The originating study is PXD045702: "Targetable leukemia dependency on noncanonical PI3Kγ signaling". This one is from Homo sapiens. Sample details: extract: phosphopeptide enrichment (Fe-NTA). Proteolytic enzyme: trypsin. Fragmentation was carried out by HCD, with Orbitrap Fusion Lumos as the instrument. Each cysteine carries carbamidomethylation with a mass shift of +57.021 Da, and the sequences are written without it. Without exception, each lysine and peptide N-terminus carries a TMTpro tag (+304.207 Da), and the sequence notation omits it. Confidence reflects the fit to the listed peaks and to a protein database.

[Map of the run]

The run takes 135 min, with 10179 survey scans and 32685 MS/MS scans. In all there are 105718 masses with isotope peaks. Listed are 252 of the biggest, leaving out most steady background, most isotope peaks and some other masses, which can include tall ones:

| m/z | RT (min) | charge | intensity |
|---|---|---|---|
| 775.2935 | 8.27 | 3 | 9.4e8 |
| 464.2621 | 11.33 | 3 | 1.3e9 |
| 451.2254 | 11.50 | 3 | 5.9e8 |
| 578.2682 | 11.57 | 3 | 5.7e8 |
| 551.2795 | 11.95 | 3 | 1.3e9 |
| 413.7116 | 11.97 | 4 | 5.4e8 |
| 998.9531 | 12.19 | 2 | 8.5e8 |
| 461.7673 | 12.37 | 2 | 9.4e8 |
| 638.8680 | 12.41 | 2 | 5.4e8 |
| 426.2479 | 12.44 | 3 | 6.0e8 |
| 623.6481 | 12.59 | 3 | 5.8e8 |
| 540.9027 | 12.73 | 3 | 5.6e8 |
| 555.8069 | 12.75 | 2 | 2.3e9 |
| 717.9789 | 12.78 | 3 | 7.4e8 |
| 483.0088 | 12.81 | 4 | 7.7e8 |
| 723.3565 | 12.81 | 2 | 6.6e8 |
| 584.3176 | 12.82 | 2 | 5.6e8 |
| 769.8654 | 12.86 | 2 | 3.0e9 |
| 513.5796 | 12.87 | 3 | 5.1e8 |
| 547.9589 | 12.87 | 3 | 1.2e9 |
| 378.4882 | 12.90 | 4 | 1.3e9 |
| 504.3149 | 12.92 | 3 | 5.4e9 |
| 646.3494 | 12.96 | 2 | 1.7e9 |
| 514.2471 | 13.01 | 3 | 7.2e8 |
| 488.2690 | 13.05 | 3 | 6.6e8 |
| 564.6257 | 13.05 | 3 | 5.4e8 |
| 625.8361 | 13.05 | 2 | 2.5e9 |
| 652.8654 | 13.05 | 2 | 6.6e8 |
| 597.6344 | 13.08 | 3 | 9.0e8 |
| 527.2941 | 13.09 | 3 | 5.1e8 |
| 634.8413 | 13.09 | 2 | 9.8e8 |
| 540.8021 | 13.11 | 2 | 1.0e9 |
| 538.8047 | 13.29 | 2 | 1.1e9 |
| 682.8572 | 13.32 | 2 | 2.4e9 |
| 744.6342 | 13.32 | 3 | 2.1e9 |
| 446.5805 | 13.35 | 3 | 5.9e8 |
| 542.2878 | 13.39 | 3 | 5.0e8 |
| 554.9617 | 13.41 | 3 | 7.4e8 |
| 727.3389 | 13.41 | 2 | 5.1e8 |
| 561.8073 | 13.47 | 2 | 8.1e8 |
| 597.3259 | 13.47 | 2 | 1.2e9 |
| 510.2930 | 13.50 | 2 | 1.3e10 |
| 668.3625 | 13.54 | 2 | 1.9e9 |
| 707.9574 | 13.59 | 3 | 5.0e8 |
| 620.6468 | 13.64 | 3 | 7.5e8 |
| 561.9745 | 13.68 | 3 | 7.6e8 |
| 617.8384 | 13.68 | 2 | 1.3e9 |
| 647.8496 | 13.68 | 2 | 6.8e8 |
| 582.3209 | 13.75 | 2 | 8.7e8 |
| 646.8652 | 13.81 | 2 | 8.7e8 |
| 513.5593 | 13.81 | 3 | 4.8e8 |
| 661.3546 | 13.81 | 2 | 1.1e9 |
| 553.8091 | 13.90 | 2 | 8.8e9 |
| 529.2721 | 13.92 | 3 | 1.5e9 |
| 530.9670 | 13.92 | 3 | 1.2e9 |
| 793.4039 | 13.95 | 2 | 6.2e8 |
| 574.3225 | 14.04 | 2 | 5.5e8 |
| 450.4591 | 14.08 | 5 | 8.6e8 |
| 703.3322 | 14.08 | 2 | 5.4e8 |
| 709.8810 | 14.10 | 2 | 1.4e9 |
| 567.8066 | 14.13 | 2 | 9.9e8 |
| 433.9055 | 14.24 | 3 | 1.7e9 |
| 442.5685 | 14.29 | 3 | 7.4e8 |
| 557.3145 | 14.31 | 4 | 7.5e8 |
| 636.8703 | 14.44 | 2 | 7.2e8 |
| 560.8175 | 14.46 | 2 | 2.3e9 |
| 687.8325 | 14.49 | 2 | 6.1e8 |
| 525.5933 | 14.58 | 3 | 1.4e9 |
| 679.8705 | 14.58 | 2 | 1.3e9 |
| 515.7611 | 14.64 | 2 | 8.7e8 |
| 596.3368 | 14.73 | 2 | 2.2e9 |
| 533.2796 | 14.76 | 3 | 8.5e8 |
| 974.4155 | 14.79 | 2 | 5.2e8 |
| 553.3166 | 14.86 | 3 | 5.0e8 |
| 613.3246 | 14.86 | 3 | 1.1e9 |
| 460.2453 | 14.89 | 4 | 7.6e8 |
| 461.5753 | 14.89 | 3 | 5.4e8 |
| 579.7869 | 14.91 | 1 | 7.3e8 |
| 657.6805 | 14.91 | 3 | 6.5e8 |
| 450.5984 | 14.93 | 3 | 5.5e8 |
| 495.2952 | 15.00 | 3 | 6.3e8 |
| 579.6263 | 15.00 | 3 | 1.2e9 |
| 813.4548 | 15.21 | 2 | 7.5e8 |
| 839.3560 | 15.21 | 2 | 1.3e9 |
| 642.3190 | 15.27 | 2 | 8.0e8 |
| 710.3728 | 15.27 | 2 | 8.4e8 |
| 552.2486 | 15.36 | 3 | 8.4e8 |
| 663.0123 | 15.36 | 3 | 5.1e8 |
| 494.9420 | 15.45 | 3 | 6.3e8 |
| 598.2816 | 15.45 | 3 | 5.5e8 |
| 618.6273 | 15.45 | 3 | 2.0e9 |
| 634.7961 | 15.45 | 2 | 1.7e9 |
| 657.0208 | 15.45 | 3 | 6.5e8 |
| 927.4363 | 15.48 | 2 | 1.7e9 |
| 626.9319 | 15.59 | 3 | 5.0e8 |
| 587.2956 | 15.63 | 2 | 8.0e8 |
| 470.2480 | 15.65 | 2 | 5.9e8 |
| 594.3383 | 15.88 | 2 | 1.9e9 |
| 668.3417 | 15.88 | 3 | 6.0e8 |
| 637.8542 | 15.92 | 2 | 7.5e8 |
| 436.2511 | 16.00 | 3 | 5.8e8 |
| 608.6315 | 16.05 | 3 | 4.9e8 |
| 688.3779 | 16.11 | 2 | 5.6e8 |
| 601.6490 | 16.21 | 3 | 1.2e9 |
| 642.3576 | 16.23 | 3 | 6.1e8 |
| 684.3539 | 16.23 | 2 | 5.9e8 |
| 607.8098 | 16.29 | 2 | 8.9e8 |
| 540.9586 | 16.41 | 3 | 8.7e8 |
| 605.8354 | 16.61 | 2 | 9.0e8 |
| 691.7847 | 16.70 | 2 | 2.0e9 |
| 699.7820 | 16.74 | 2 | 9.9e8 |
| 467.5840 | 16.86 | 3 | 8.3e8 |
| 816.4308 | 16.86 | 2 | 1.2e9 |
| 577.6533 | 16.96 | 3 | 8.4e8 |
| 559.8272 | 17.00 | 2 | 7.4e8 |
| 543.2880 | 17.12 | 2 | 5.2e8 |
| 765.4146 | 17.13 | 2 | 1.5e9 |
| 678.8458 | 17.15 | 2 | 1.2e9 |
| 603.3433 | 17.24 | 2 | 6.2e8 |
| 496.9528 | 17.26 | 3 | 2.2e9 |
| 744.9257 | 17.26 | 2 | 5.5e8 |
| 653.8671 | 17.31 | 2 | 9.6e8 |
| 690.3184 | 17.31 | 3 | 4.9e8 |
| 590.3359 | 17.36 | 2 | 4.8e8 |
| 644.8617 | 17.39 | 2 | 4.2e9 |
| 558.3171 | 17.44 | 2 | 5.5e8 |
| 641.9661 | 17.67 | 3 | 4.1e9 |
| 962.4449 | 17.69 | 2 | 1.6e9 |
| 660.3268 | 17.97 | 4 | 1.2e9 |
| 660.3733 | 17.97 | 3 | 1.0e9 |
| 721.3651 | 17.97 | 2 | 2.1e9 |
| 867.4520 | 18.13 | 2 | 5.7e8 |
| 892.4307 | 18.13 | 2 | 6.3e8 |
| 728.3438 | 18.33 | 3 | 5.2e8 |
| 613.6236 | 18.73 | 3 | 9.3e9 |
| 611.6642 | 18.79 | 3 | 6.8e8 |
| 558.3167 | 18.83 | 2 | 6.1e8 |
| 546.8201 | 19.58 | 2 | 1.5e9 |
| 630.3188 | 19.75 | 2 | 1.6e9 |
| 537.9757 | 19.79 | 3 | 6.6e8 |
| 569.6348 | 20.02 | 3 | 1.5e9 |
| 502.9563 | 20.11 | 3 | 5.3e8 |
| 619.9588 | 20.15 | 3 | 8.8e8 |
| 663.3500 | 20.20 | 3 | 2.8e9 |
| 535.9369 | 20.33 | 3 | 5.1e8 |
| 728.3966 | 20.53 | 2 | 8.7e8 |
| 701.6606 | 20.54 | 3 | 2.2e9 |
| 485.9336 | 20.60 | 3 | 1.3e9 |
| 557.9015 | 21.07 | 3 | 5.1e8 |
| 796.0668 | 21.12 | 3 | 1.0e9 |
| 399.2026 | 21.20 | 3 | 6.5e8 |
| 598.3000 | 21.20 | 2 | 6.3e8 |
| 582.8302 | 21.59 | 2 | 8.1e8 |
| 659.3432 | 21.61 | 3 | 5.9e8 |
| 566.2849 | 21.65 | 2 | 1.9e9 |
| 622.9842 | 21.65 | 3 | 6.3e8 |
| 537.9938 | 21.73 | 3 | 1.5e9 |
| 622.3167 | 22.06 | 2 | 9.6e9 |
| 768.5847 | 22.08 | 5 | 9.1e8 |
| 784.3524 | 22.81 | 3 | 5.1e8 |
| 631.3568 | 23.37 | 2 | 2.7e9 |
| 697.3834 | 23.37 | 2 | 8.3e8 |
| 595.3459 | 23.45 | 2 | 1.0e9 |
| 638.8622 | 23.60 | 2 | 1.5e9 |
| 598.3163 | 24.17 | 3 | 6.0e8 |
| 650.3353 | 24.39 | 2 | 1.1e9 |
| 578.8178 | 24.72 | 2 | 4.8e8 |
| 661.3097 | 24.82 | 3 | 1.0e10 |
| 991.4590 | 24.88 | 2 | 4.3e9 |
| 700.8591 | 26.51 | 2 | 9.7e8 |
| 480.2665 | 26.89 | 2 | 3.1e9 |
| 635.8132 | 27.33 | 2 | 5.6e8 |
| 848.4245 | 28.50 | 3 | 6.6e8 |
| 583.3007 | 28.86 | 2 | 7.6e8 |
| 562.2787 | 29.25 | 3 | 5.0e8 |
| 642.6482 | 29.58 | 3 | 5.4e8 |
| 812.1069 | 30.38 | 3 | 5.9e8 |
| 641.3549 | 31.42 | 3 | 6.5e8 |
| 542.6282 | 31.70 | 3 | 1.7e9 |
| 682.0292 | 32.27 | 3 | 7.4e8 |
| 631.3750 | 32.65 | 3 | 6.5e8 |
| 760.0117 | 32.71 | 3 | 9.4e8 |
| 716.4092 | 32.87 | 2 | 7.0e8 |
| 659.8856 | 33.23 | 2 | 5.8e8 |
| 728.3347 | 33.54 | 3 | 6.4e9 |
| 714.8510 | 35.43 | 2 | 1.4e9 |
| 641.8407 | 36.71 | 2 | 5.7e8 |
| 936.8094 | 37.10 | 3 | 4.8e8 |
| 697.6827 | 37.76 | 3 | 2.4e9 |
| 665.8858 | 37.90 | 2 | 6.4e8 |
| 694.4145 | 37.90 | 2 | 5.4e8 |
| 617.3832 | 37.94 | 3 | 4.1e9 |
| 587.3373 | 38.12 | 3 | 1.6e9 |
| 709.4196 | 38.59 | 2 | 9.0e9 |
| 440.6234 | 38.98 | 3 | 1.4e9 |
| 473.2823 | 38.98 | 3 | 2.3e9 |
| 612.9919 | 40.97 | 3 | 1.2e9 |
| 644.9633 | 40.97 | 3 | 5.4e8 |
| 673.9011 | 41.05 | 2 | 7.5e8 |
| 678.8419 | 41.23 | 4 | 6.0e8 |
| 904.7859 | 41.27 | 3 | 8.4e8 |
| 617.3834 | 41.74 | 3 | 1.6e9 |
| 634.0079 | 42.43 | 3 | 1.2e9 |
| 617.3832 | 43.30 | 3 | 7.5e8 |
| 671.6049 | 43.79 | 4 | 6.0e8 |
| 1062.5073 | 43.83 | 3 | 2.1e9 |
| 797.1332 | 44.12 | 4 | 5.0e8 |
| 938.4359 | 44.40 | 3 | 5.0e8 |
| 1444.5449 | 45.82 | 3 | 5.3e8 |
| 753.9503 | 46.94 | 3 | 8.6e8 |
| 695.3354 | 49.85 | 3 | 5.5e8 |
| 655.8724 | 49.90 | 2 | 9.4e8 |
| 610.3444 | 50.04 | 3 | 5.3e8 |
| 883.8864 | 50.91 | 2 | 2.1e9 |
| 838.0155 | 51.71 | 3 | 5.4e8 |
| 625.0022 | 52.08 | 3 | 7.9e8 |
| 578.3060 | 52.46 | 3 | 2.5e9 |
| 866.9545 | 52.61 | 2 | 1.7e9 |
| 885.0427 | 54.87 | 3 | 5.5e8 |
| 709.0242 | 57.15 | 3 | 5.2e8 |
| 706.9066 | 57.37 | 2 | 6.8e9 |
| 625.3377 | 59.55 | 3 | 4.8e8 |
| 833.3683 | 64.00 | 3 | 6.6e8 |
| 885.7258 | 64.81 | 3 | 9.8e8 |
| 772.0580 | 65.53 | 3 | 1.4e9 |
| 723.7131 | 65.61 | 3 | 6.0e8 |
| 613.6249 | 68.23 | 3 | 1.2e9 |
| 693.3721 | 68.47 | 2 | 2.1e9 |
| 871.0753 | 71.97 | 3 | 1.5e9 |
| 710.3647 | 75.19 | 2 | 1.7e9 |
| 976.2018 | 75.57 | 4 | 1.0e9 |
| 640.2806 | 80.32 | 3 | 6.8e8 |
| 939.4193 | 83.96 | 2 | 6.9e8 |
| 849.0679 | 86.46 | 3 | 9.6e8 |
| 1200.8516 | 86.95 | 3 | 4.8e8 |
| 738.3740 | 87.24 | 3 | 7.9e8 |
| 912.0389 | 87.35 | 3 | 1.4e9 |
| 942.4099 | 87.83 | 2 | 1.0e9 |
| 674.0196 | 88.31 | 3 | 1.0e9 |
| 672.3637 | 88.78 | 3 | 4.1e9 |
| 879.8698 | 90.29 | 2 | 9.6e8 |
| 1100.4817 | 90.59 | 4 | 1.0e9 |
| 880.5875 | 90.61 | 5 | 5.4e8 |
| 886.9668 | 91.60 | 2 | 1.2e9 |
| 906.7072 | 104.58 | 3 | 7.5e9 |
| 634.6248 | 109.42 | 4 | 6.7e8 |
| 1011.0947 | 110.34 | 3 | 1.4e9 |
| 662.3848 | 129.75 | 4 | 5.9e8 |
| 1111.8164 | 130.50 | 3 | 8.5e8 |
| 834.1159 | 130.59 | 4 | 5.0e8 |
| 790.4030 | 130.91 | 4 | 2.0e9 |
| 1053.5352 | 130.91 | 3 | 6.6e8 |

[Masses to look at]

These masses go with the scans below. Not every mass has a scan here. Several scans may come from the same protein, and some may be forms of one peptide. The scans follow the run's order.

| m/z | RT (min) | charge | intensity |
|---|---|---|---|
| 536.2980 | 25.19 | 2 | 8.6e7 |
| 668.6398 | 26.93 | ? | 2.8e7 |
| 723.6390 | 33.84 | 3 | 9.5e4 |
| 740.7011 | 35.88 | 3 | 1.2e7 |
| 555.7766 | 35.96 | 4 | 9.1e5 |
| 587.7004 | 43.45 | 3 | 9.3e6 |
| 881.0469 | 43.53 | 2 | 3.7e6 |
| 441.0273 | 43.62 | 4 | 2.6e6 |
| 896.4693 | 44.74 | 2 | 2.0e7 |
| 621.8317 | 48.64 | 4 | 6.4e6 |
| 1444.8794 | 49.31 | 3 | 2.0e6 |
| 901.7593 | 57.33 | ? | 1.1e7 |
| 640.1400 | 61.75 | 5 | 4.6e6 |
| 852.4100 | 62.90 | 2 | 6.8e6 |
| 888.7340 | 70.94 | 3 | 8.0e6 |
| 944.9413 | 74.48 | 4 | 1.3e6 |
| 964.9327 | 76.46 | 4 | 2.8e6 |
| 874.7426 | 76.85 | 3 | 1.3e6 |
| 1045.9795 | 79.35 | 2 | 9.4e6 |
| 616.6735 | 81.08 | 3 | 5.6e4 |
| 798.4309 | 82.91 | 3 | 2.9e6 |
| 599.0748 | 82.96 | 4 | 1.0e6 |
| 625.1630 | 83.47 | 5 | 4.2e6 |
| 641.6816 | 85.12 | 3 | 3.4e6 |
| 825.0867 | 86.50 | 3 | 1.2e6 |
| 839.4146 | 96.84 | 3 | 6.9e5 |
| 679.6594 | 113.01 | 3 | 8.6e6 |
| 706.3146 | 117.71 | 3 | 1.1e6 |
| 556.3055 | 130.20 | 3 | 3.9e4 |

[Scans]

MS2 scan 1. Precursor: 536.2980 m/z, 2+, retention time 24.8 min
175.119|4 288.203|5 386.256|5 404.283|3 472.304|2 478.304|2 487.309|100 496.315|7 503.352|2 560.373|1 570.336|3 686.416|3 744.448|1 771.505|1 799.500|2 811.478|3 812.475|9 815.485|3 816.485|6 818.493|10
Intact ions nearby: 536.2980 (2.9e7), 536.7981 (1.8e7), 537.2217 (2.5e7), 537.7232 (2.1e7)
Hits:
1. VVGGS(+79.97)LR: 0.99
Source protein: Tyrosine-protein phosphatase non-receptor type 1 (PTPN1, P18031)
Marked peaks: 175.119 is y1, 288.203 is y2, 404.283 is b1, 487.309 is p-H3PO4²⁺, 503.352 is b2, 560.373 is b3, 570.336 is y6-H3PO4, 686.416 is b5-H3PO4, 799.500 is b6-H3PO4

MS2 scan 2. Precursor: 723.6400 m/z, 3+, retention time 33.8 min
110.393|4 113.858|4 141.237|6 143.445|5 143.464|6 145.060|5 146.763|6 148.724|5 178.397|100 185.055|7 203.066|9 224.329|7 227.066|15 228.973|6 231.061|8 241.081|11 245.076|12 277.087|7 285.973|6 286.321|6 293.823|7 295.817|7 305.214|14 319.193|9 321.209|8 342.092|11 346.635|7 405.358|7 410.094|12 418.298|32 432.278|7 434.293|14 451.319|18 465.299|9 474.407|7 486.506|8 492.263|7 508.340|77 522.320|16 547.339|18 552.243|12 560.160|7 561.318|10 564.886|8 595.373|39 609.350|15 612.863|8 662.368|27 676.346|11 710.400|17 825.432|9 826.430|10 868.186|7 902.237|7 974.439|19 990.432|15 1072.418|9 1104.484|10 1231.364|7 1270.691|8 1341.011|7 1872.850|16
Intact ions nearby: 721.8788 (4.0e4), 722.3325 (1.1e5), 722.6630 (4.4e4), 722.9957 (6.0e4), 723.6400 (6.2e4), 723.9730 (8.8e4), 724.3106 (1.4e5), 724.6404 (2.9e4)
Hits: unidentified

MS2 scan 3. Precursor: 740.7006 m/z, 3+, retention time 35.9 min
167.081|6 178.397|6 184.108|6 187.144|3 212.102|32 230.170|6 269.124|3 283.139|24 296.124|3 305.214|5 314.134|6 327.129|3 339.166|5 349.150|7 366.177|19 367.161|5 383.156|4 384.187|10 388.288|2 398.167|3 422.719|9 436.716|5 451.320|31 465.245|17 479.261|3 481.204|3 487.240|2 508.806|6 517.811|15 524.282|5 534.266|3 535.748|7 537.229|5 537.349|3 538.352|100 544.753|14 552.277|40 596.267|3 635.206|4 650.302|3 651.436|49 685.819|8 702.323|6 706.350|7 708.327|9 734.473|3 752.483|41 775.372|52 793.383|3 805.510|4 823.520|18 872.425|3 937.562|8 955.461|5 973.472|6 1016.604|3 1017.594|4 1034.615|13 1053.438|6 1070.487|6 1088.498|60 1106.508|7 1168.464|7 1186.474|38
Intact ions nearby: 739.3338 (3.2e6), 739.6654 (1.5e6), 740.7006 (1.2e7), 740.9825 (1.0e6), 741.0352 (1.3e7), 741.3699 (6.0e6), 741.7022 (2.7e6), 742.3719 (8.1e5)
Hits:
1. CSPGS(+79.97)PTDPNATLSK: 0.99
Source protein: Forkhead box protein J2 (FOXJ2, Q9P0K8)
Marked peaks: 184.108 is internal-PN-CO, 212.102 is internal-PN, 283.139 is internal-PNA, 296.124 is internal-PTD-H2O, 305.214 is whole tag, 314.134 is internal-PTD, 327.129 is internal-DPN, 384.187 is internal-PNAT, 398.167 is internal-DPNA, 451.320 is y1, 465.245 is b1, 508.806 is y7-H2O²⁺, 517.811 is y7²⁺, 524.282 is a2, 534.266 is b2-H2O, 538.352 is y2, 552.277 is b2, 596.267 is internal-PTDPNA, 635.206 is internal-PGS(+79.97)PTD, 651.436 is y3, 706.350 is b4, 734.473 is y4-H2O, 752.483 is y4, 775.372 is b5-H3PO4, 805.510 is y5-H2O, 823.520 is y5, 872.425 is b6-H3PO4, 937.562 is y6, 973.472 is b7-H3PO4, 1016.604 is y7-H2O, 1017.594 is y7-NH3, 1034.615 is y7, 1053.438 is b7-H2O, 1088.498 is b8-H3PO4, 1168.464 is b8-H2O, 1186.474 is b8

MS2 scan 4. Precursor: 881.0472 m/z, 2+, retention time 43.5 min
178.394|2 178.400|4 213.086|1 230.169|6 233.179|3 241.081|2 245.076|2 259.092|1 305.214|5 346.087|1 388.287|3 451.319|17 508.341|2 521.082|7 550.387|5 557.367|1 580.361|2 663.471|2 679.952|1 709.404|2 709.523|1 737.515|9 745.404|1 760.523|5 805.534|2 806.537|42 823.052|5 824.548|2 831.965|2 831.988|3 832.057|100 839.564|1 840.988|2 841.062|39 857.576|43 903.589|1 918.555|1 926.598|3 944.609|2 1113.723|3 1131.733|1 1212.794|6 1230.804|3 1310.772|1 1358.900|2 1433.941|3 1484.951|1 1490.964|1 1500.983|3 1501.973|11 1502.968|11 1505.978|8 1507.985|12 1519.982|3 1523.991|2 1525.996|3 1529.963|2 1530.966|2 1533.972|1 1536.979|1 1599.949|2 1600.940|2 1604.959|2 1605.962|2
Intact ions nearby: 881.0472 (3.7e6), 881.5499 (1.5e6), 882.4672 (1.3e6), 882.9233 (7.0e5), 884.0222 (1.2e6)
Hits:
1. KS(+79.97)PPLVK: 0.99
Source protein: C-myc promoter-binding protein (DENND4A, Q7Z401)
Marked peaks: 305.214 is whole tag, 451.319 is y1, 550.387 is y2, 557.367 is b5-H3PO4²⁺, 663.471 is y3, 709.523 is a1, 737.515 is b1, 760.523 is y4, 806.537 is b2-H3PO4, 832.057 is p-H3PO4²⁺, 857.576 is y5, 903.589 is b3-H3PO4, 926.598 is y6-H3PO4, 1113.723 is b5-H3PO4, 1212.794 is b6-H3PO4, 1310.772 is b6

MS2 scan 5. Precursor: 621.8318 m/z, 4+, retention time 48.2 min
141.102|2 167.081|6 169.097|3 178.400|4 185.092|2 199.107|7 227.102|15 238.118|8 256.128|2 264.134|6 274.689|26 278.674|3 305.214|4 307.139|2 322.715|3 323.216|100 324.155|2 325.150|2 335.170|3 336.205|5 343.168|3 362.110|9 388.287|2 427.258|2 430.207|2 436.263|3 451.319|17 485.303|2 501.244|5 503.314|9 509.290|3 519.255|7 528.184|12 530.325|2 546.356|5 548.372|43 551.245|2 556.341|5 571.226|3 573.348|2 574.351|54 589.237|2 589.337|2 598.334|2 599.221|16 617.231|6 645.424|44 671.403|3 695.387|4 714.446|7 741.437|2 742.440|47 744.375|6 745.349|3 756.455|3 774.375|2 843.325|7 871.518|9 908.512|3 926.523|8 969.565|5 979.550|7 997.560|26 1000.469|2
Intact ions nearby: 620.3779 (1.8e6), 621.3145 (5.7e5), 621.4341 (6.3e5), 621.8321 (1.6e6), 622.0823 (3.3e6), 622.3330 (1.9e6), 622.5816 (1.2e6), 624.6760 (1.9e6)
Hits:
1. PTAPAPSAPPS(+79.97)PSAPEPPK: 0.80
2. PTAPAPSAPPSPS(+79.97)APEPPK: 0.15
These differ only in where the modification sits.
Source protein: Protein AF-17 (MLLT6, P55198)
Marked peaks (first sequence): 141.102 is internal-AP-CO, 167.081 is internal-PS-H2O, 169.097 is internal-AP, 185.092 is internal-PS, 199.107 is internal-PE-CO, 227.102 is internal-PE, 238.118 is internal-APS-H2O, 256.128 is internal-APS, 274.689 is y2²⁺, 305.214 is whole tag, 323.216 is y3²⁺, 324.155 is internal-PEP, 362.110 is internal-PPS(+79.97), 427.258 is y5-H2O²⁺, 436.263 is y5²⁺, 451.319 is y1, 485.303 is b2-H2O, 503.314 is b2, 546.356 is a3, 548.372 is y2, 556.341 is b3-H2O, 574.351 is b3, 598.334 is y9-H3PO4²⁺, 617.231 is internal-PSAPPS(+79.97), 645.424 is y3, 671.403 is b4, 695.387 is y11-H3PO4²⁺, 714.446 is a5, 742.440 is b5, 744.375 is y11²⁺, 756.455 is y4-H2O, 871.518 is y5, 908.512 is b7-H2O, 926.523 is b7, 969.565 is a8, 979.550 is b8-H2O, 997.560 is b8

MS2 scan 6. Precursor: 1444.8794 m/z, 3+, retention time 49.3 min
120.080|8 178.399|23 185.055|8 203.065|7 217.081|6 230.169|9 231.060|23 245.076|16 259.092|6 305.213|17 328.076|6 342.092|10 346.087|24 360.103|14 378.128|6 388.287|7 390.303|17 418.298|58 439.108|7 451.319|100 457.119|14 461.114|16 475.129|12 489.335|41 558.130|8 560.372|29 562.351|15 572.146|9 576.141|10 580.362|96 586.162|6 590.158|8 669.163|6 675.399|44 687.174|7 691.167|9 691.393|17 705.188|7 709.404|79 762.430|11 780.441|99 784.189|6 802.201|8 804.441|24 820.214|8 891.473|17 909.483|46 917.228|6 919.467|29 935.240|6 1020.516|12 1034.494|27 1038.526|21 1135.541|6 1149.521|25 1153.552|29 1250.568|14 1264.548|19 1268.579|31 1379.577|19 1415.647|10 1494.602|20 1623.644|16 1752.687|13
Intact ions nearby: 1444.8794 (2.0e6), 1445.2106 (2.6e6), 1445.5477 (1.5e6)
Hits: unknown
Part of the spectrum fits: LAADEDDDDDDEEDDDEDDDDDDFDDEEAEEK (3+), giving 451.319 is y1, 489.335 is b2, 560.372 is b3, 580.362 is y2, 675.399 is b4, 709.404 is y3, 780.441 is y4, 804.441 is b5, 909.483 is y5, 919.467 is b6, 1034.494 is b7, 1038.526 is y6, 1149.521 is b8, 1153.552 is y7, 1264.548 is b9, 1268.579 is y8, 1379.577 is b10, 1415.647 is y9, 1494.602 is b11, 1623.644 is b12, 1752.687 is b13

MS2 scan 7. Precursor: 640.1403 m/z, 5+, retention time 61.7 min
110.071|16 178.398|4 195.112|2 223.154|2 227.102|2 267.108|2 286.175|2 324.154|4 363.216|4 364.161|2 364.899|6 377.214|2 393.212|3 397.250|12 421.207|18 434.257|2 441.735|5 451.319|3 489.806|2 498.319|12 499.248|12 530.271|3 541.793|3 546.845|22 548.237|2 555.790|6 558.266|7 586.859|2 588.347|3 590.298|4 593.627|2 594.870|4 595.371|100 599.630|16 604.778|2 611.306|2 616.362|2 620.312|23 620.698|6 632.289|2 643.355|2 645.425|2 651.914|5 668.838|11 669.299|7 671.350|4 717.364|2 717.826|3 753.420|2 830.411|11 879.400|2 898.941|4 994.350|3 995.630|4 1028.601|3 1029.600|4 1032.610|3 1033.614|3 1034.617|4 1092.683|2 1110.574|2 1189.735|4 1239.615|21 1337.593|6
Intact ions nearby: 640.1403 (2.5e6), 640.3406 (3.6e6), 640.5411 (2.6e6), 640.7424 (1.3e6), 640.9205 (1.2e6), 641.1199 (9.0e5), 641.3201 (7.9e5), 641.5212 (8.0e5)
Hits:
1. ELS(+79.97)HEDLEPPPEHIPPPPRPPK: 0.99
Source protein: Tyrosine-protein phosphatase non-receptor type 1 (PTPN1, P18031)
Marked peaks: 110.071 is immonium H, 195.112 is internal-PP, 227.102 is internal-EP, 267.108 is internal-HE, 324.154 is internal-EPP, 364.161 is internal-PEH, 364.899 is y7³⁺, 377.214 is b4-H3PO4²⁺, 397.250 is y8³⁺, 421.207 is internal-EPPP, 434.257 is b1, 441.735 is b5-H3PO4²⁺, 451.319 is y1, 489.806 is y6-NH3²⁺, 498.319 is y6²⁺, 499.248 is b6-H3PO4²⁺, 546.845 is y7²⁺, 548.237 is b6²⁺, 555.790 is b7-H3PO4²⁺, 558.266 is internal-PPPEH, 586.859 is y8-NH3²⁺, 588.347 is y13³⁺, 595.371 is y8²⁺, 604.778 is b7²⁺, 616.362 is b3-H3PO4, 620.312 is b8-H3PO4²⁺, 620.698 is y14³⁺, 632.289 is b13³⁺, 645.425 is y3, 651.914 is y9²⁺, 668.838 is b9-H3PO4²⁺, 669.299 is b8²⁺, 671.350 is internal-PPPEHI, 717.364 is b10-H3PO4²⁺, 717.826 is b9²⁺, 753.420 is b4-H3PO4, 830.411 is b12-H3PO4²⁺, 879.400 is b12²⁺, 898.941 is b13-H3PO4²⁺, 995.630 is y6, 1092.683 is y7, 1110.574 is b7-H3PO4, 1189.735 is y8, 1239.615 is b8-H3PO4, 1337.593 is b8

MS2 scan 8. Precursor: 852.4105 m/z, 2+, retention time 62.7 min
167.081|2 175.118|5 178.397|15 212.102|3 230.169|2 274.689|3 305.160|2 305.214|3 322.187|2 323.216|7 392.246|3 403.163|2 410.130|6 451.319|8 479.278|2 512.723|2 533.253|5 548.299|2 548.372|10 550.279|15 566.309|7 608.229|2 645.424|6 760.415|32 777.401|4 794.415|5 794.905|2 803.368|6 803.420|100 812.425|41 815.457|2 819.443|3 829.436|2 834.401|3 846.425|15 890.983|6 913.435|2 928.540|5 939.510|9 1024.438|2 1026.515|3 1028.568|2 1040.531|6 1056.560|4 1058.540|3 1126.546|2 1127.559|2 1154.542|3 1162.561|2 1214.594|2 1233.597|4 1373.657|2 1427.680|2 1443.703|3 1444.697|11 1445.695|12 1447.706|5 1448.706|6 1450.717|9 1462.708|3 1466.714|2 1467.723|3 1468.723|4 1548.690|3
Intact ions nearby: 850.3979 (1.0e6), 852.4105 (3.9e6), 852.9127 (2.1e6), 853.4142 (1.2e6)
Hits:
1. SSSPNS(+79.97)PLPMFR: 0.99
Source protein: C-myc promoter-binding protein (DENND4A, Q7Z401)
Marked peaks: 175.118 is y1, 212.102 is internal-PN, 305.160 is y2-NH3, 305.214 is whole tag, 322.187 is y2, 392.246 is b1, 479.278 is b2, 512.723 is y8-NH3²⁺, 533.253 is y4-NH3, 548.299 is b3-H2O, 550.279 is y4, 566.309 is b3, 760.415 is y6, 777.401 is b5, 803.420 is p-H3PO4²⁺, 829.436 is y7-H3PO4, 846.425 is b6-H3PO4, 1024.438 is b7-NH3, 1040.531 is y9-H3PO4, 1056.560 is b8-H3PO4, 1126.546 is a8, 1127.559 is y10-H3PO4, 1154.542 is b8, 1214.594 is y11-H3PO4

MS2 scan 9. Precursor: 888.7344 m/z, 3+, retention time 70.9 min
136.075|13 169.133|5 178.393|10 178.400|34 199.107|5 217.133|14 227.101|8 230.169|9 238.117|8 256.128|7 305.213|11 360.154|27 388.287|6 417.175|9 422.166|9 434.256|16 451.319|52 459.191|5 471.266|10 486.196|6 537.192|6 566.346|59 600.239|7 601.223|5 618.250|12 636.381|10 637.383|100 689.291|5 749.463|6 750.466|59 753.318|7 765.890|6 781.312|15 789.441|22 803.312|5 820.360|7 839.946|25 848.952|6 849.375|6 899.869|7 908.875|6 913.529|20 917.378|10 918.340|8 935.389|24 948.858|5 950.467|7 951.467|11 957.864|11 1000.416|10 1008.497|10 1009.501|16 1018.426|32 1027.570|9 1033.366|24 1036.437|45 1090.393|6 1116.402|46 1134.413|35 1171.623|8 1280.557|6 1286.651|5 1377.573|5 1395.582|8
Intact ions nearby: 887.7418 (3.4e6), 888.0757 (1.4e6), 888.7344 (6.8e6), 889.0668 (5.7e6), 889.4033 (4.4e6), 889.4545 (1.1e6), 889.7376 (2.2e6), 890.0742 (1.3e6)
Hits:
1. ES(+79.97)SDDDTPFDGSNYLADK: 0.55
2. ESS(+79.97)DDDTPFDGSNYLADK: 0.40
These differ only in where the modification sits.
Source protein: C-myc promoter-binding protein (DENND4A, Q7Z401)
Marked peaks (first sequence): 136.075 is immonium Y, 199.107 is internal-TP, 305.213 is whole tag, 360.154 is internal-PFD, 417.175 is internal-PFDG, 422.166 is internal-GSNY, 434.256 is b1, 451.319 is y1, 566.346 is y2, 618.250 is internal-PFDGSN, 637.383 is y3, 750.466 is y4, 765.890 is y11²⁺, 803.312 is b4, 820.360 is b5-H3PO4, 913.529 is y5, 918.340 is b5, 935.389 is b6-H3PO4, 1027.570 is y6, 1033.366 is b6, 1036.437 is b7-H3PO4, 1116.402 is b7-H2O, 1134.413 is b7, 1171.623 is y8, 1280.557 is b9-H3PO4, 1286.651 is y9, 1395.582 is b10-H3PO4

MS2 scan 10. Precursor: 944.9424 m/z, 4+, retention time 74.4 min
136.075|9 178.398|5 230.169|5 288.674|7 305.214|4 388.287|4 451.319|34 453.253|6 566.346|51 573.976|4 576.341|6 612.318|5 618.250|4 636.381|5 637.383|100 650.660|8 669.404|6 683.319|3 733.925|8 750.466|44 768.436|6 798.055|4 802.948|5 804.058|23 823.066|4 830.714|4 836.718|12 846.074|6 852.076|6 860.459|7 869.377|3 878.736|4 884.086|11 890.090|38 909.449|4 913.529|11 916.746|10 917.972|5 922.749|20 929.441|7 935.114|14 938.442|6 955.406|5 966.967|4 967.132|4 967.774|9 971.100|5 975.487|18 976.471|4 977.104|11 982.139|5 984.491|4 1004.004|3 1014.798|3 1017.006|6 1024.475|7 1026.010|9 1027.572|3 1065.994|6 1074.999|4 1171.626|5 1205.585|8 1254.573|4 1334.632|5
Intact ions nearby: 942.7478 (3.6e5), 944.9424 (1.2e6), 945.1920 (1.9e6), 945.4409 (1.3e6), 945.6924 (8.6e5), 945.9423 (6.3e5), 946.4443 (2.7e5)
Hits:
1. RDSLEKES(+79.97)S(+79.97)DDDTPFDGSNYLADK: 0.95
Source protein: C-myc promoter-binding protein (DENND4A, Q7Z401)
Marked peaks: 136.075 is immonium Y, 288.674 is b2²⁺, 305.214 is whole tag, 451.319 is y1, 453.253 is b5²⁺, 566.346 is y2, 576.341 is b2, 618.250 is internal-PFDGSN, 637.383 is y3, 669.404 is b6²⁺, 733.925 is b7²⁺, 750.466 is y4, 768.436 is b8-H3PO4²⁺, 869.377 is b16³⁺, 909.449 is b10-H3PO4²⁺, 913.529 is y5, 955.406 is b19³⁺, 966.967 is b11-H3PO4²⁺, 1024.475 is b12-H3PO4²⁺, 1027.572 is y6, 1074.999 is b13-H3PO4²⁺, 1171.626 is y8, 1254.573 is b16-H3PO4²⁺

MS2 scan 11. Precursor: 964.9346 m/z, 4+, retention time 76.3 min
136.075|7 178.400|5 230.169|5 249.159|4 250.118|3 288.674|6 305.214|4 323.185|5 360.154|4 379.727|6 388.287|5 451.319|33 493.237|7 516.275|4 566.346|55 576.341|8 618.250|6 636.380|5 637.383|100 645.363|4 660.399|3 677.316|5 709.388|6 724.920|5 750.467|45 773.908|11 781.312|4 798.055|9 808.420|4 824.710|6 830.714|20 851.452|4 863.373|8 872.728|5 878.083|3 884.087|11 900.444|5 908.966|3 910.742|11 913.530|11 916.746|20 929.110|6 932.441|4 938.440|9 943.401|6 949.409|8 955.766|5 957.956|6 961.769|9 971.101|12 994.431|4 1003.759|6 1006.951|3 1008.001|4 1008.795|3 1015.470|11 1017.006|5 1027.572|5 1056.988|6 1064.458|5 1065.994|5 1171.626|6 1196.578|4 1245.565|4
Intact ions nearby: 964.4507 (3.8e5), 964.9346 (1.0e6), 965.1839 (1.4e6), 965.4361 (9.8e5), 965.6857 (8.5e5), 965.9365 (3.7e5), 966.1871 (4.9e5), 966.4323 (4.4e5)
Against scan 10, this peptide measures about 79.97 Da heavier. The peaks in common include that scan's b2²⁺, y1, y2, y3, y4, y5, y6 and y8. Moved by the same mass, divided by the ion's charge: scan 10's b5²⁺ to 493.237, b6²⁺ to 709.388, b7²⁺ to 773.908.
Hits:
1. RDS(+79.97)LEKES(+79.97)S(+79.97)DDDTPFDGSNYLADK: 0.95
Source protein: C-myc promoter-binding protein (DENND4A, Q7Z401)
Marked peaks: 136.075 is immonium Y, 288.674 is b2²⁺, 305.214 is whole tag, 323.185 is b3-H3PO4²⁺, 360.154 is internal-PFD, 379.727 is b4-H3PO4²⁺, 451.319 is y1, 493.237 is b5²⁺, 516.275 is b7³⁺, 566.346 is y2, 576.341 is b2, 618.250 is internal-PFDGSN, 637.383 is y3, 645.363 is b3-H3PO4, 660.399 is b6-H3PO4²⁺, 709.388 is b6²⁺, 724.920 is b7-H3PO4²⁺, 750.467 is y4, 773.908 is b7²⁺, 808.420 is b8-H3PO4²⁺, 913.530 is y5, 1006.951 is b11-H3PO4²⁺, 1027.572 is y6, 1064.458 is b12-H3PO4²⁺, 1171.626 is y8

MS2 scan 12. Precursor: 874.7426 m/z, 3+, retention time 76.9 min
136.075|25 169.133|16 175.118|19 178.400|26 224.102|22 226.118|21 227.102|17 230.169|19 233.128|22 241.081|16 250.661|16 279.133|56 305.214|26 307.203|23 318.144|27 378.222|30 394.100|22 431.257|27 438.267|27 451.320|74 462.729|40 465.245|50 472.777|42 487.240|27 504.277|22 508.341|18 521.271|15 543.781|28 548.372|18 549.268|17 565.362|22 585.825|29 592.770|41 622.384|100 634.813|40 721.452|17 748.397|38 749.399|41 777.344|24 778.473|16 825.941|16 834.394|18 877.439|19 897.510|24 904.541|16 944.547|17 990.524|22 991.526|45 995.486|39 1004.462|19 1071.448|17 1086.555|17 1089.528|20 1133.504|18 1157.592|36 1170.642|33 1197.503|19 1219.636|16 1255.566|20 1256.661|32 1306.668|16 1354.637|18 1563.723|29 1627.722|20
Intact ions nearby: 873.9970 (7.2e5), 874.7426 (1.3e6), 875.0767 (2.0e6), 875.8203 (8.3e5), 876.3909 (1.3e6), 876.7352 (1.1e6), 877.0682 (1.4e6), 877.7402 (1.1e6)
Hits:
1. GS(+79.97)PLNAAPYGIESM(+15.99)SQDTEVR: 0.90
Source protein: Tyrosine-protein phosphatase non-receptor type 1 (PTPN1, P18031)
Marked peaks: 136.075 is immonium Y, 175.118 is y1, 305.214 is whole tag, 431.257 is b2-H3PO4, 504.277 is y4, 834.394 is y7, 897.510 is b7-H3PO4, 995.486 is b7, 1004.462 is y9-CH4SO, 1133.504 is y10-CH4SO, 1197.503 is y10, 1563.723 is y14-CH4SO, 1627.722 is y14

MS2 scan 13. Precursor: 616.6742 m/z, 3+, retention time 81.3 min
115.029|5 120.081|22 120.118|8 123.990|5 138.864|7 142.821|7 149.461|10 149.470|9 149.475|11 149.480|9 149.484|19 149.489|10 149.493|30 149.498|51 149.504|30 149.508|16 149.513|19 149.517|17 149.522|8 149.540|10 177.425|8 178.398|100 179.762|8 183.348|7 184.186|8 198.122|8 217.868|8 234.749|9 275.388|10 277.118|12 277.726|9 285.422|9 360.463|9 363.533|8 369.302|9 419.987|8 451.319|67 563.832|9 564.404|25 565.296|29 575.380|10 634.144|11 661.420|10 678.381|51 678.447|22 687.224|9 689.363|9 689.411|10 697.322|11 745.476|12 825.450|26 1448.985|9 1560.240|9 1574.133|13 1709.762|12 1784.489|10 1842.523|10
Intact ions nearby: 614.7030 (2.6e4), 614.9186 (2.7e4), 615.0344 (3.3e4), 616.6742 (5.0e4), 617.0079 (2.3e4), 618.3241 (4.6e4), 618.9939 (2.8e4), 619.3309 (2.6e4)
Hits:
1. EMIFEDTNLK: 0.95
Source protein: Tyrosine-protein phosphatase non-receptor type 1 (PTPN1, P18031)
Marked peaks: 120.081 is immonium F, 451.319 is y1, 564.404 is y2, 565.296 is b2, 661.420 is y3-NH3, 678.381 is b3, 678.447 is y3, 825.450 is b4

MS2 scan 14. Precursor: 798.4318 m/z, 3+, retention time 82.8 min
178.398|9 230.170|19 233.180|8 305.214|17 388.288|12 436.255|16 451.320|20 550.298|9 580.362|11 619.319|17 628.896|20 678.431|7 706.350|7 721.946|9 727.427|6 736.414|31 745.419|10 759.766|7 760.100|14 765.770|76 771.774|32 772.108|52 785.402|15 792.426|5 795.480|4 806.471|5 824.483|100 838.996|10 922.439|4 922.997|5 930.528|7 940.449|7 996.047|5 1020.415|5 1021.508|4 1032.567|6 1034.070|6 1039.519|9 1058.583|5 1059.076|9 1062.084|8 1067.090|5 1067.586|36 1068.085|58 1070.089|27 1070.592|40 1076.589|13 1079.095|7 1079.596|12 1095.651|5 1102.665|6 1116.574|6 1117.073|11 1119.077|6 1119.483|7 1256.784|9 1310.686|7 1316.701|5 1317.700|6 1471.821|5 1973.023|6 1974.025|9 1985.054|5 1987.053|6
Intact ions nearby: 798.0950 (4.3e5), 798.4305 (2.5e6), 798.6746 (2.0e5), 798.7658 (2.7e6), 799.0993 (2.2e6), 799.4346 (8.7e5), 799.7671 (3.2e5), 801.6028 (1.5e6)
Hits:
1. MNS(+79.97)SFSVKPFEK: 0.95
Source protein: C-myc promoter-binding protein (DENND4A, Q7Z401)
Marked peaks: 305.214 is whole tag, 436.255 is b1, 451.320 is y1, 550.298 is b2, 580.362 is y2, 619.319 is b3-H3PO4, 628.896 is y5²⁺, 678.431 is y6²⁺, 706.350 is b4-H3PO4, 721.946 is y7²⁺, 727.427 is y3, 736.414 is b8-H3PO4²⁺, 765.770 is p-H3PO4³⁺, 785.402 is b8²⁺, 792.426 is p-H2O³⁺, 795.480 is y8²⁺, 806.471 is y4-H2O, 824.483 is y4, 838.996 is y9²⁺, 922.997 is b11-H3PO4²⁺, 930.528 is y11-H3PO4²⁺, 940.449 is b6-H3PO4, 1020.415 is b6-H2O, 1039.519 is b7-H3PO4, 1119.483 is b7-H2O, 1256.784 is y5, 1471.821 is b8-H3PO4

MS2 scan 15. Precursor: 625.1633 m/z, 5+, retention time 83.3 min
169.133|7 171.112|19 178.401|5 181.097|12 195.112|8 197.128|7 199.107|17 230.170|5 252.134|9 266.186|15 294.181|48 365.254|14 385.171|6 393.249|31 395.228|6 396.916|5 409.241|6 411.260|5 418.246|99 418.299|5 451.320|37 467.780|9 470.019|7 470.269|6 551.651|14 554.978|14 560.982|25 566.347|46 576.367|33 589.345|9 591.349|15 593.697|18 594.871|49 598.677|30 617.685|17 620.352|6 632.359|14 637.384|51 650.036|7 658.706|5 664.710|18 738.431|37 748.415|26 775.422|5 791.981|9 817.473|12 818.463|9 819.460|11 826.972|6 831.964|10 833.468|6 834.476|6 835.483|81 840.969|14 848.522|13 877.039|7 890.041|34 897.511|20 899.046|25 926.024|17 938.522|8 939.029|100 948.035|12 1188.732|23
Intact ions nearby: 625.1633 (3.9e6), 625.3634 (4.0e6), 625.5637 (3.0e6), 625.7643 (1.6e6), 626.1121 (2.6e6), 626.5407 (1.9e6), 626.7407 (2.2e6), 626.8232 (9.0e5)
Hits:
1. KRPES(+79.97)PPSILTPPVVPTADK: 0.99
Source protein: Protein AF-17 (MLLT6, P55198)
Marked peaks: 169.133 is internal-PV-CO, 171.112 is internal-TP-CO, 181.097 is internal-TP-H2O, 195.112 is internal-PP, 197.128 is internal-PV, 199.107 is internal-TP, 294.181 is internal-PPV, 385.171 is internal-PTAD, 393.249 is internal-PPVV, 395.228 is internal-PPSI, 409.241 is y5-H2O²⁺, 411.260 is internal-PSIL, 418.246 is y5²⁺, 451.320 is y1, 467.780 is y6²⁺, 560.982 is b9³⁺, 566.347 is y2, 591.349 is internal-PPVVPT, 594.871 is b5-H3PO4²⁺, 598.677 is b10³⁺, 620.352 is y3-NH3, 632.359 is b11³⁺, 637.384 is y3, 664.710 is b12³⁺, 738.431 is y4, 775.422 is b8-H2O²⁺, 791.981 is b9-H3PO4²⁺, 817.473 is y5-H2O, 818.463 is y5-NH3, 831.964 is b9-H2O²⁺, 835.483 is y5, 840.969 is b9²⁺, 848.522 is b10-H3PO4²⁺, 897.511 is b10²⁺, 899.046 is b11-H3PO4²⁺, 939.029 is b11-H2O²⁺, 948.035 is b11²⁺, 1188.732 is b5-H3PO4

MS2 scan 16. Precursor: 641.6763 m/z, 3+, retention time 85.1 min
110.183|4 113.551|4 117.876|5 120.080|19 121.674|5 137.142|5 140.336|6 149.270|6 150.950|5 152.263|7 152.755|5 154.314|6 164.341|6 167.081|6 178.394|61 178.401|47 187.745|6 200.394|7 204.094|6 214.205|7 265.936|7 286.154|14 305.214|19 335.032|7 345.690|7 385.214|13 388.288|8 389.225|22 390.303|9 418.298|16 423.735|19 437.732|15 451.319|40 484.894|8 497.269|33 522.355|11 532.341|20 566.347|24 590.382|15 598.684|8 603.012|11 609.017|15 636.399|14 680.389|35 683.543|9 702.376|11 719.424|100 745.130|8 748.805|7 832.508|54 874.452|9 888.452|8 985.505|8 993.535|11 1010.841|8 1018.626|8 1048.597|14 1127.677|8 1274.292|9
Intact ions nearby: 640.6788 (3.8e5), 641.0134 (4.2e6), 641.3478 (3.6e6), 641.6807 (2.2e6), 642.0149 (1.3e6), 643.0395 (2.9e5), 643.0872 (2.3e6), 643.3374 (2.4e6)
Hits:
1. ITAEIFS(+79.97)PNDK: 0.99
Source protein: Oxysterol-binding protein-related protein 9 (OSBPL9, Q96SU4)
Marked peaks: 120.080 is immonium F, 305.214 is whole tag, 389.225 is y4²⁺, 390.303 is a1, 418.298 is b1, 423.735 is y5-H3PO4²⁺, 451.319 is y1, 497.269 is y6-H3PO4²⁺, 566.347 is y2, 590.382 is b3, 609.017 is p-H3PO4³⁺, 680.389 is y3, 719.424 is b4, 832.508 is b5, 993.535 is y6-H3PO4, 1048.597 is b7-H3PO4

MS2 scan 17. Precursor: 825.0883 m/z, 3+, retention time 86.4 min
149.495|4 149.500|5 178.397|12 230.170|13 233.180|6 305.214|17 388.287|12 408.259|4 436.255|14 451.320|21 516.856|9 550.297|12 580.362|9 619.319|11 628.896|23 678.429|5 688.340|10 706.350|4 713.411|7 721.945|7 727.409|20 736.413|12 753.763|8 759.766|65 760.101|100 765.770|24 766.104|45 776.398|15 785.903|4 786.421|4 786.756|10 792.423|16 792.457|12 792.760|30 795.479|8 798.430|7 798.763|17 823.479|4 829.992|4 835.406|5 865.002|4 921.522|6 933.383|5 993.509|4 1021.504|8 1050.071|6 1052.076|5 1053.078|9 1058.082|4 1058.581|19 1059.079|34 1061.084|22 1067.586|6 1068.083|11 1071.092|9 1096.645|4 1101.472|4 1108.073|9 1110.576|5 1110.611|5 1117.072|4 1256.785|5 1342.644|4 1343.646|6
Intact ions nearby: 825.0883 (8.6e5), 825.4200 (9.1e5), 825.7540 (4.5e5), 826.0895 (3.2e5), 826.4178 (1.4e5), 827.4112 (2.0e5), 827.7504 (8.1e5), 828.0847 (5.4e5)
Relative to scan 14, the neutral mass is about 79.97 Da heavier. Recurring here: that scan's b2, y1, y2, y5, y5²⁺, y6²⁺, y7²⁺ and y8²⁺.
Hits:
1. MNS(+79.97)S(+79.97)FSVKPFEK: 0.90
2. MNS(+79.97)SFS(+79.97)VKPFEK: 0.05
These differ only in where the modification sits.
Source protein: C-myc promoter-binding protein (DENND4A, Q7Z401)
Marked peaks (first sequence): 305.214 is whole tag, 408.259 is a1, 436.255 is b1, 451.320 is y1, 550.297 is b2, 580.362 is y2, 619.319 is b3-H3PO4, 628.896 is y5²⁺, 678.429 is y6²⁺, 721.945 is y7²⁺, 776.398 is b8-H3PO4²⁺, 792.423 is p-H3PO4³⁺, 792.760 is p-H3PO4³⁺ isotope, 795.479 is y8²⁺, 829.992 is y9-H3PO4²⁺, 933.383 is b5-H3PO4, 1256.785 is y5

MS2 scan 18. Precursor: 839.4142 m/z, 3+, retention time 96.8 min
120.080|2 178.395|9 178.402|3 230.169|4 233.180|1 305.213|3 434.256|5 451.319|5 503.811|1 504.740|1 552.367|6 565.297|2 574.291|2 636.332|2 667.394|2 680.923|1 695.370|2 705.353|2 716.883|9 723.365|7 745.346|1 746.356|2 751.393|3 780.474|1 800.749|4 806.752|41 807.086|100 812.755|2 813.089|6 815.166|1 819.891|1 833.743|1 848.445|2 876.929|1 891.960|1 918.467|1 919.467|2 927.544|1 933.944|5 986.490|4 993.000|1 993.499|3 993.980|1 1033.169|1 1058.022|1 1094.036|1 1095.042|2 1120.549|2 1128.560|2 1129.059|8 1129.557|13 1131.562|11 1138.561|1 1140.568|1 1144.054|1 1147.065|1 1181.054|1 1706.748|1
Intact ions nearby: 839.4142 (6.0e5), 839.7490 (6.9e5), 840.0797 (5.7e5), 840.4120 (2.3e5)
Hits: unknown

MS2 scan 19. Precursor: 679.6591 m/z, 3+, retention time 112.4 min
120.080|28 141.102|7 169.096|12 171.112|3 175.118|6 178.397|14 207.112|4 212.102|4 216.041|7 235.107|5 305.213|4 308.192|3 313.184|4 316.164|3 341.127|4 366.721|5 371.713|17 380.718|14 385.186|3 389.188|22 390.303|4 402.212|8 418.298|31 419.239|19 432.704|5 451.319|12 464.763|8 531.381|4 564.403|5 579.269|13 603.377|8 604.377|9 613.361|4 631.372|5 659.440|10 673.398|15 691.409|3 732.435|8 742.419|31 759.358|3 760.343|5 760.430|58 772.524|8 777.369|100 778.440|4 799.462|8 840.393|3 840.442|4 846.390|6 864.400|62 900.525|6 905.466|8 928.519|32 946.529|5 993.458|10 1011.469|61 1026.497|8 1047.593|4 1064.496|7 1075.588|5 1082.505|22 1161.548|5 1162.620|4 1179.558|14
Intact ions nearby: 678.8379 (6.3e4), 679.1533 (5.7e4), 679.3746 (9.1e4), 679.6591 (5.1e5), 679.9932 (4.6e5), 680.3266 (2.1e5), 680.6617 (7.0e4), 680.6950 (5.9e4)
Hits:
1. LWSS(+79.97)PAFSPTCPFR: 0.95
2. LWS(+79.97)SPAFSPTCPFR: 0.05
These differ only in where the modification sits.
Source protein: C-myc promoter-binding protein (DENND4A, Q7Z401)
Marked peaks (first sequence): 120.080 is immonium F, 141.102 is internal-PA-CO, 169.096 is internal-PA, 175.118 is y1, 207.112 is internal-FS-CO, 235.107 is internal-FS, 305.213 is whole tag, 316.164 is internal-PAF, 389.188 is y6²⁺, 390.303 is a1, 402.212 is y3-NH3, 418.298 is b1, 419.239 is y3, 432.704 is y7²⁺, 579.269 is y4, 604.377 is b2, 673.398 is b3-H2O, 691.409 is b3, 759.358 is y6-H2O, 760.343 is y6-NH3, 760.430 is b4-H3PO4, 777.369 is y6, 840.393 is b4-H2O, 846.390 is y7-H2O, 864.400 is y7, 928.519 is b6-H3PO4, 993.458 is y8-H2O, 1011.469 is y8, 1026.497 is b6, 1064.496 is y9-H2O, 1075.588 is b7-H3PO4, 1082.505 is y9, 1161.548 is y10-H2O, 1162.620 is b8-H3PO4, 1179.558 is y10

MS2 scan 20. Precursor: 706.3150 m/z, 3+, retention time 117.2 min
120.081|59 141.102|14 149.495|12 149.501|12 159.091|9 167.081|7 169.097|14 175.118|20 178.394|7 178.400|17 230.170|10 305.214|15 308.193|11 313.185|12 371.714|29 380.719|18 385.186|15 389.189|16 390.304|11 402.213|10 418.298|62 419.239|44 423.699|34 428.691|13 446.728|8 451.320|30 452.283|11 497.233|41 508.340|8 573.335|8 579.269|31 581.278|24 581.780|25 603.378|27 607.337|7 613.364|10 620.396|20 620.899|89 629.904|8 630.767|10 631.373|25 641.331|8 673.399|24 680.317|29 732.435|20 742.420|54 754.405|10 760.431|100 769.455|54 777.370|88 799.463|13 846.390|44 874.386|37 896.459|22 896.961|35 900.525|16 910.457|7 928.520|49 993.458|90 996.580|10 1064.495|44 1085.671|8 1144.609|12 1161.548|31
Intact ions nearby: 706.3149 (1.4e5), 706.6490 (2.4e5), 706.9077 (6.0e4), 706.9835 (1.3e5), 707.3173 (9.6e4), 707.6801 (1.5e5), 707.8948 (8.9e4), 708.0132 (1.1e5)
Relative to scan 19, the neutral mass is about 79.97 Da heavier. Recurring here: that scan's b1, y1, y3, y4, y6 and y6²⁺.
Hits:
1. LWS(+79.97)SPAFS(+79.97)PTCPFR: 0.55
2. LWSS(+79.97)PAFS(+79.97)PTCPFR: 0.45
These differ only in where the modification sits.
Source protein: C-myc promoter-binding protein (DENND4A, Q7Z401)
Marked peaks (first sequence): 120.081 is immonium F, 141.102 is internal-PA-CO, 159.091 is immonium W, 169.097 is internal-PA, 175.118 is y1, 305.214 is whole tag, 389.189 is y6²⁺, 390.304 is a1, 402.213 is y3-NH3, 418.298 is b1, 419.239 is y3, 423.699 is y7-H3PO4²⁺, 497.233 is y8-H3PO4²⁺, 579.269 is y4, 581.278 is y10-H3PO4²⁺, 581.780 is y10-H3PO4²⁺ isotope, 673.399 is b3-H3PO4, 680.317 is y5, 760.431 is b4-H3PO4, 777.370 is y6, 846.390 is y7-H3PO4, 928.520 is b6-H3PO4, 993.458 is y8-H3PO4, 1064.495 is y9-H3PO4, 1161.548 is y10-H3PO4

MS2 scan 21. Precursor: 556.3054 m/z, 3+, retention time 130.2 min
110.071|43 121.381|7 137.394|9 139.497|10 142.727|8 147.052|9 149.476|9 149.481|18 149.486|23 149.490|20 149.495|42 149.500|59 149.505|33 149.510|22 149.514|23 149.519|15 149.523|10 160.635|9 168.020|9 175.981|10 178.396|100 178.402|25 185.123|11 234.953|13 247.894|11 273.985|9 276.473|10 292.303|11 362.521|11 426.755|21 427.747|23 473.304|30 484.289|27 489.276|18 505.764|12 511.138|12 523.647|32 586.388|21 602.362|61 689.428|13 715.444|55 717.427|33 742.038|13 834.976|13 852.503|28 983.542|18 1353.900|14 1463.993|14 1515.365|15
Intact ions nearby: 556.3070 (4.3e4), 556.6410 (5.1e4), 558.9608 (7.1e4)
Hits:
1. S(+79.97)VIMHLLSQVR: 0.95
Source protein: Oxysterol-binding protein-related protein 9 (OSBPL9, Q96SU4)
Marked peaks: 110.071 is immonium H, 426.755 is y7²⁺, 427.747 is b5-H3PO4²⁺, 473.304 is b2-H3PO4, 484.289 is b6-H3PO4²⁺, 489.276 is y4, 523.647 is p-H3PO4³⁺, 586.388 is b3-H3PO4, 602.362 is y5, 715.444 is y6, 717.427 is b4-H3PO4, 852.503 is y7, 983.542 is y8

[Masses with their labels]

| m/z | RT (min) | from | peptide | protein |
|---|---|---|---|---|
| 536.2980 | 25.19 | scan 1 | VVGGS(+79.97)LR | PTPN1 |
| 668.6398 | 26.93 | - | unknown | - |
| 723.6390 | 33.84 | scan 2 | unknown | - |
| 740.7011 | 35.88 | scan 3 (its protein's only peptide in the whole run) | CSPGS(+79.97)PTDPNATLSK | FOXJ2 (rests on one peptide) |
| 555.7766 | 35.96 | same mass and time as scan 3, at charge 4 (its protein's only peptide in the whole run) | CSPGS(+79.97)PTDPNATLSK | FOXJ2 (rests on one peptide) |
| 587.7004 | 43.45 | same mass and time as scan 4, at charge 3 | KS(+79.97)PPLVK | DENND4A |
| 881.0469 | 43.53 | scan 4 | KS(+79.97)PPLVK | DENND4A |
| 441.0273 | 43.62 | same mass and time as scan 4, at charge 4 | KS(+79.97)PPLVK | DENND4A |
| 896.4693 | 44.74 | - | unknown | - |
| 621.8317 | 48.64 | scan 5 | PTAPAPSAPPS(+79.97)PSAPEPPK (site uncertain) | MLLT6 |
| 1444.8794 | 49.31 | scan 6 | unknown | - |
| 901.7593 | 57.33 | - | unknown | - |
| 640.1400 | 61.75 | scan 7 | ELS(+79.97)HEDLEPPPEHIPPPPRPPK | PTPN1 |
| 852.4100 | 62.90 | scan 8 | SSSPNS(+79.97)PLPMFR | DENND4A |
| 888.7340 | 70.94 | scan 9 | ES(+79.97)SDDDTPFDGSNYLADK (site uncertain) | DENND4A |
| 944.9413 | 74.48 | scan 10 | RDSLEKES(+79.97)S(+79.97)DDDTPFDGSNYLADK | DENND4A |
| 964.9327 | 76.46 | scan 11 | RDS(+79.97)LEKES(+79.97)S(+79.97)DDDTPFDGSNYLADK | DENND4A |
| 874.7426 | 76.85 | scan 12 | GS(+79.97)PLNAAPYGIESM(+15.99)SQDTEVR | PTPN1 |
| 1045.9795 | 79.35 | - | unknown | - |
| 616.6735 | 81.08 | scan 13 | EMIFEDTNLK | PTPN1 |
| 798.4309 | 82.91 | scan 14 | MNS(+79.97)SFSVKPFEK | DENND4A |
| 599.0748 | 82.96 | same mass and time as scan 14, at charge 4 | MNS(+79.97)SFSVKPFEK | DENND4A |
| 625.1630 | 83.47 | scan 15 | KRPES(+79.97)PPSILTPPVVPTADK | MLLT6 |
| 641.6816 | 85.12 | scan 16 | ITAEIFS(+79.97)PNDK | OSBPL9 |
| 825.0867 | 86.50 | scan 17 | MNS(+79.97)S(+79.97)FSVKPFEK (site uncertain) | DENND4A |
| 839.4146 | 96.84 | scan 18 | unknown | - |
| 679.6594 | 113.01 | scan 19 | LWSS(+79.97)PAFSPTCPFR (site uncertain) | DENND4A |
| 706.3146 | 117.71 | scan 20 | LWS(+79.97)SPAFS(+79.97)PTCPFR (site uncertain) | DENND4A |
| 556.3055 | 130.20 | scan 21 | S(+79.97)VIMHLLSQVR | OSBPL9 |

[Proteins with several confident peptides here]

- Scans 1, 7, 12 and 13: 4 peptides of Tyrosine-protein phosphatase non-receptor type 1 (PTPN1, P18031). These scans cover residues 132-141, 293-314, 351-371 and 374-380 of its 435 residues.
- Scans 4, 8, 9, 10, 11, 14, 17, 19 and 20: 6 peptides of C-myc promoter-binding protein (DENND4A, Q7Z401). These scans cover residues 726-737, 1091-1114, 1149-1160, 1239-1245 and 1279-1292 of its 1863 residues.
- Scans 5 and 15: 2 peptides of Protein AF-17 (MLLT6, P55198). These scans cover residues 254-273 and 372-390 of its 1093 residues.
- Scans 16 and 21: 2 peptides of Oxysterol-binding protein-related protein 9 (OSBPL9, Q96SU4). These scans cover residues 373-383 and 605-615 of its 736 residues.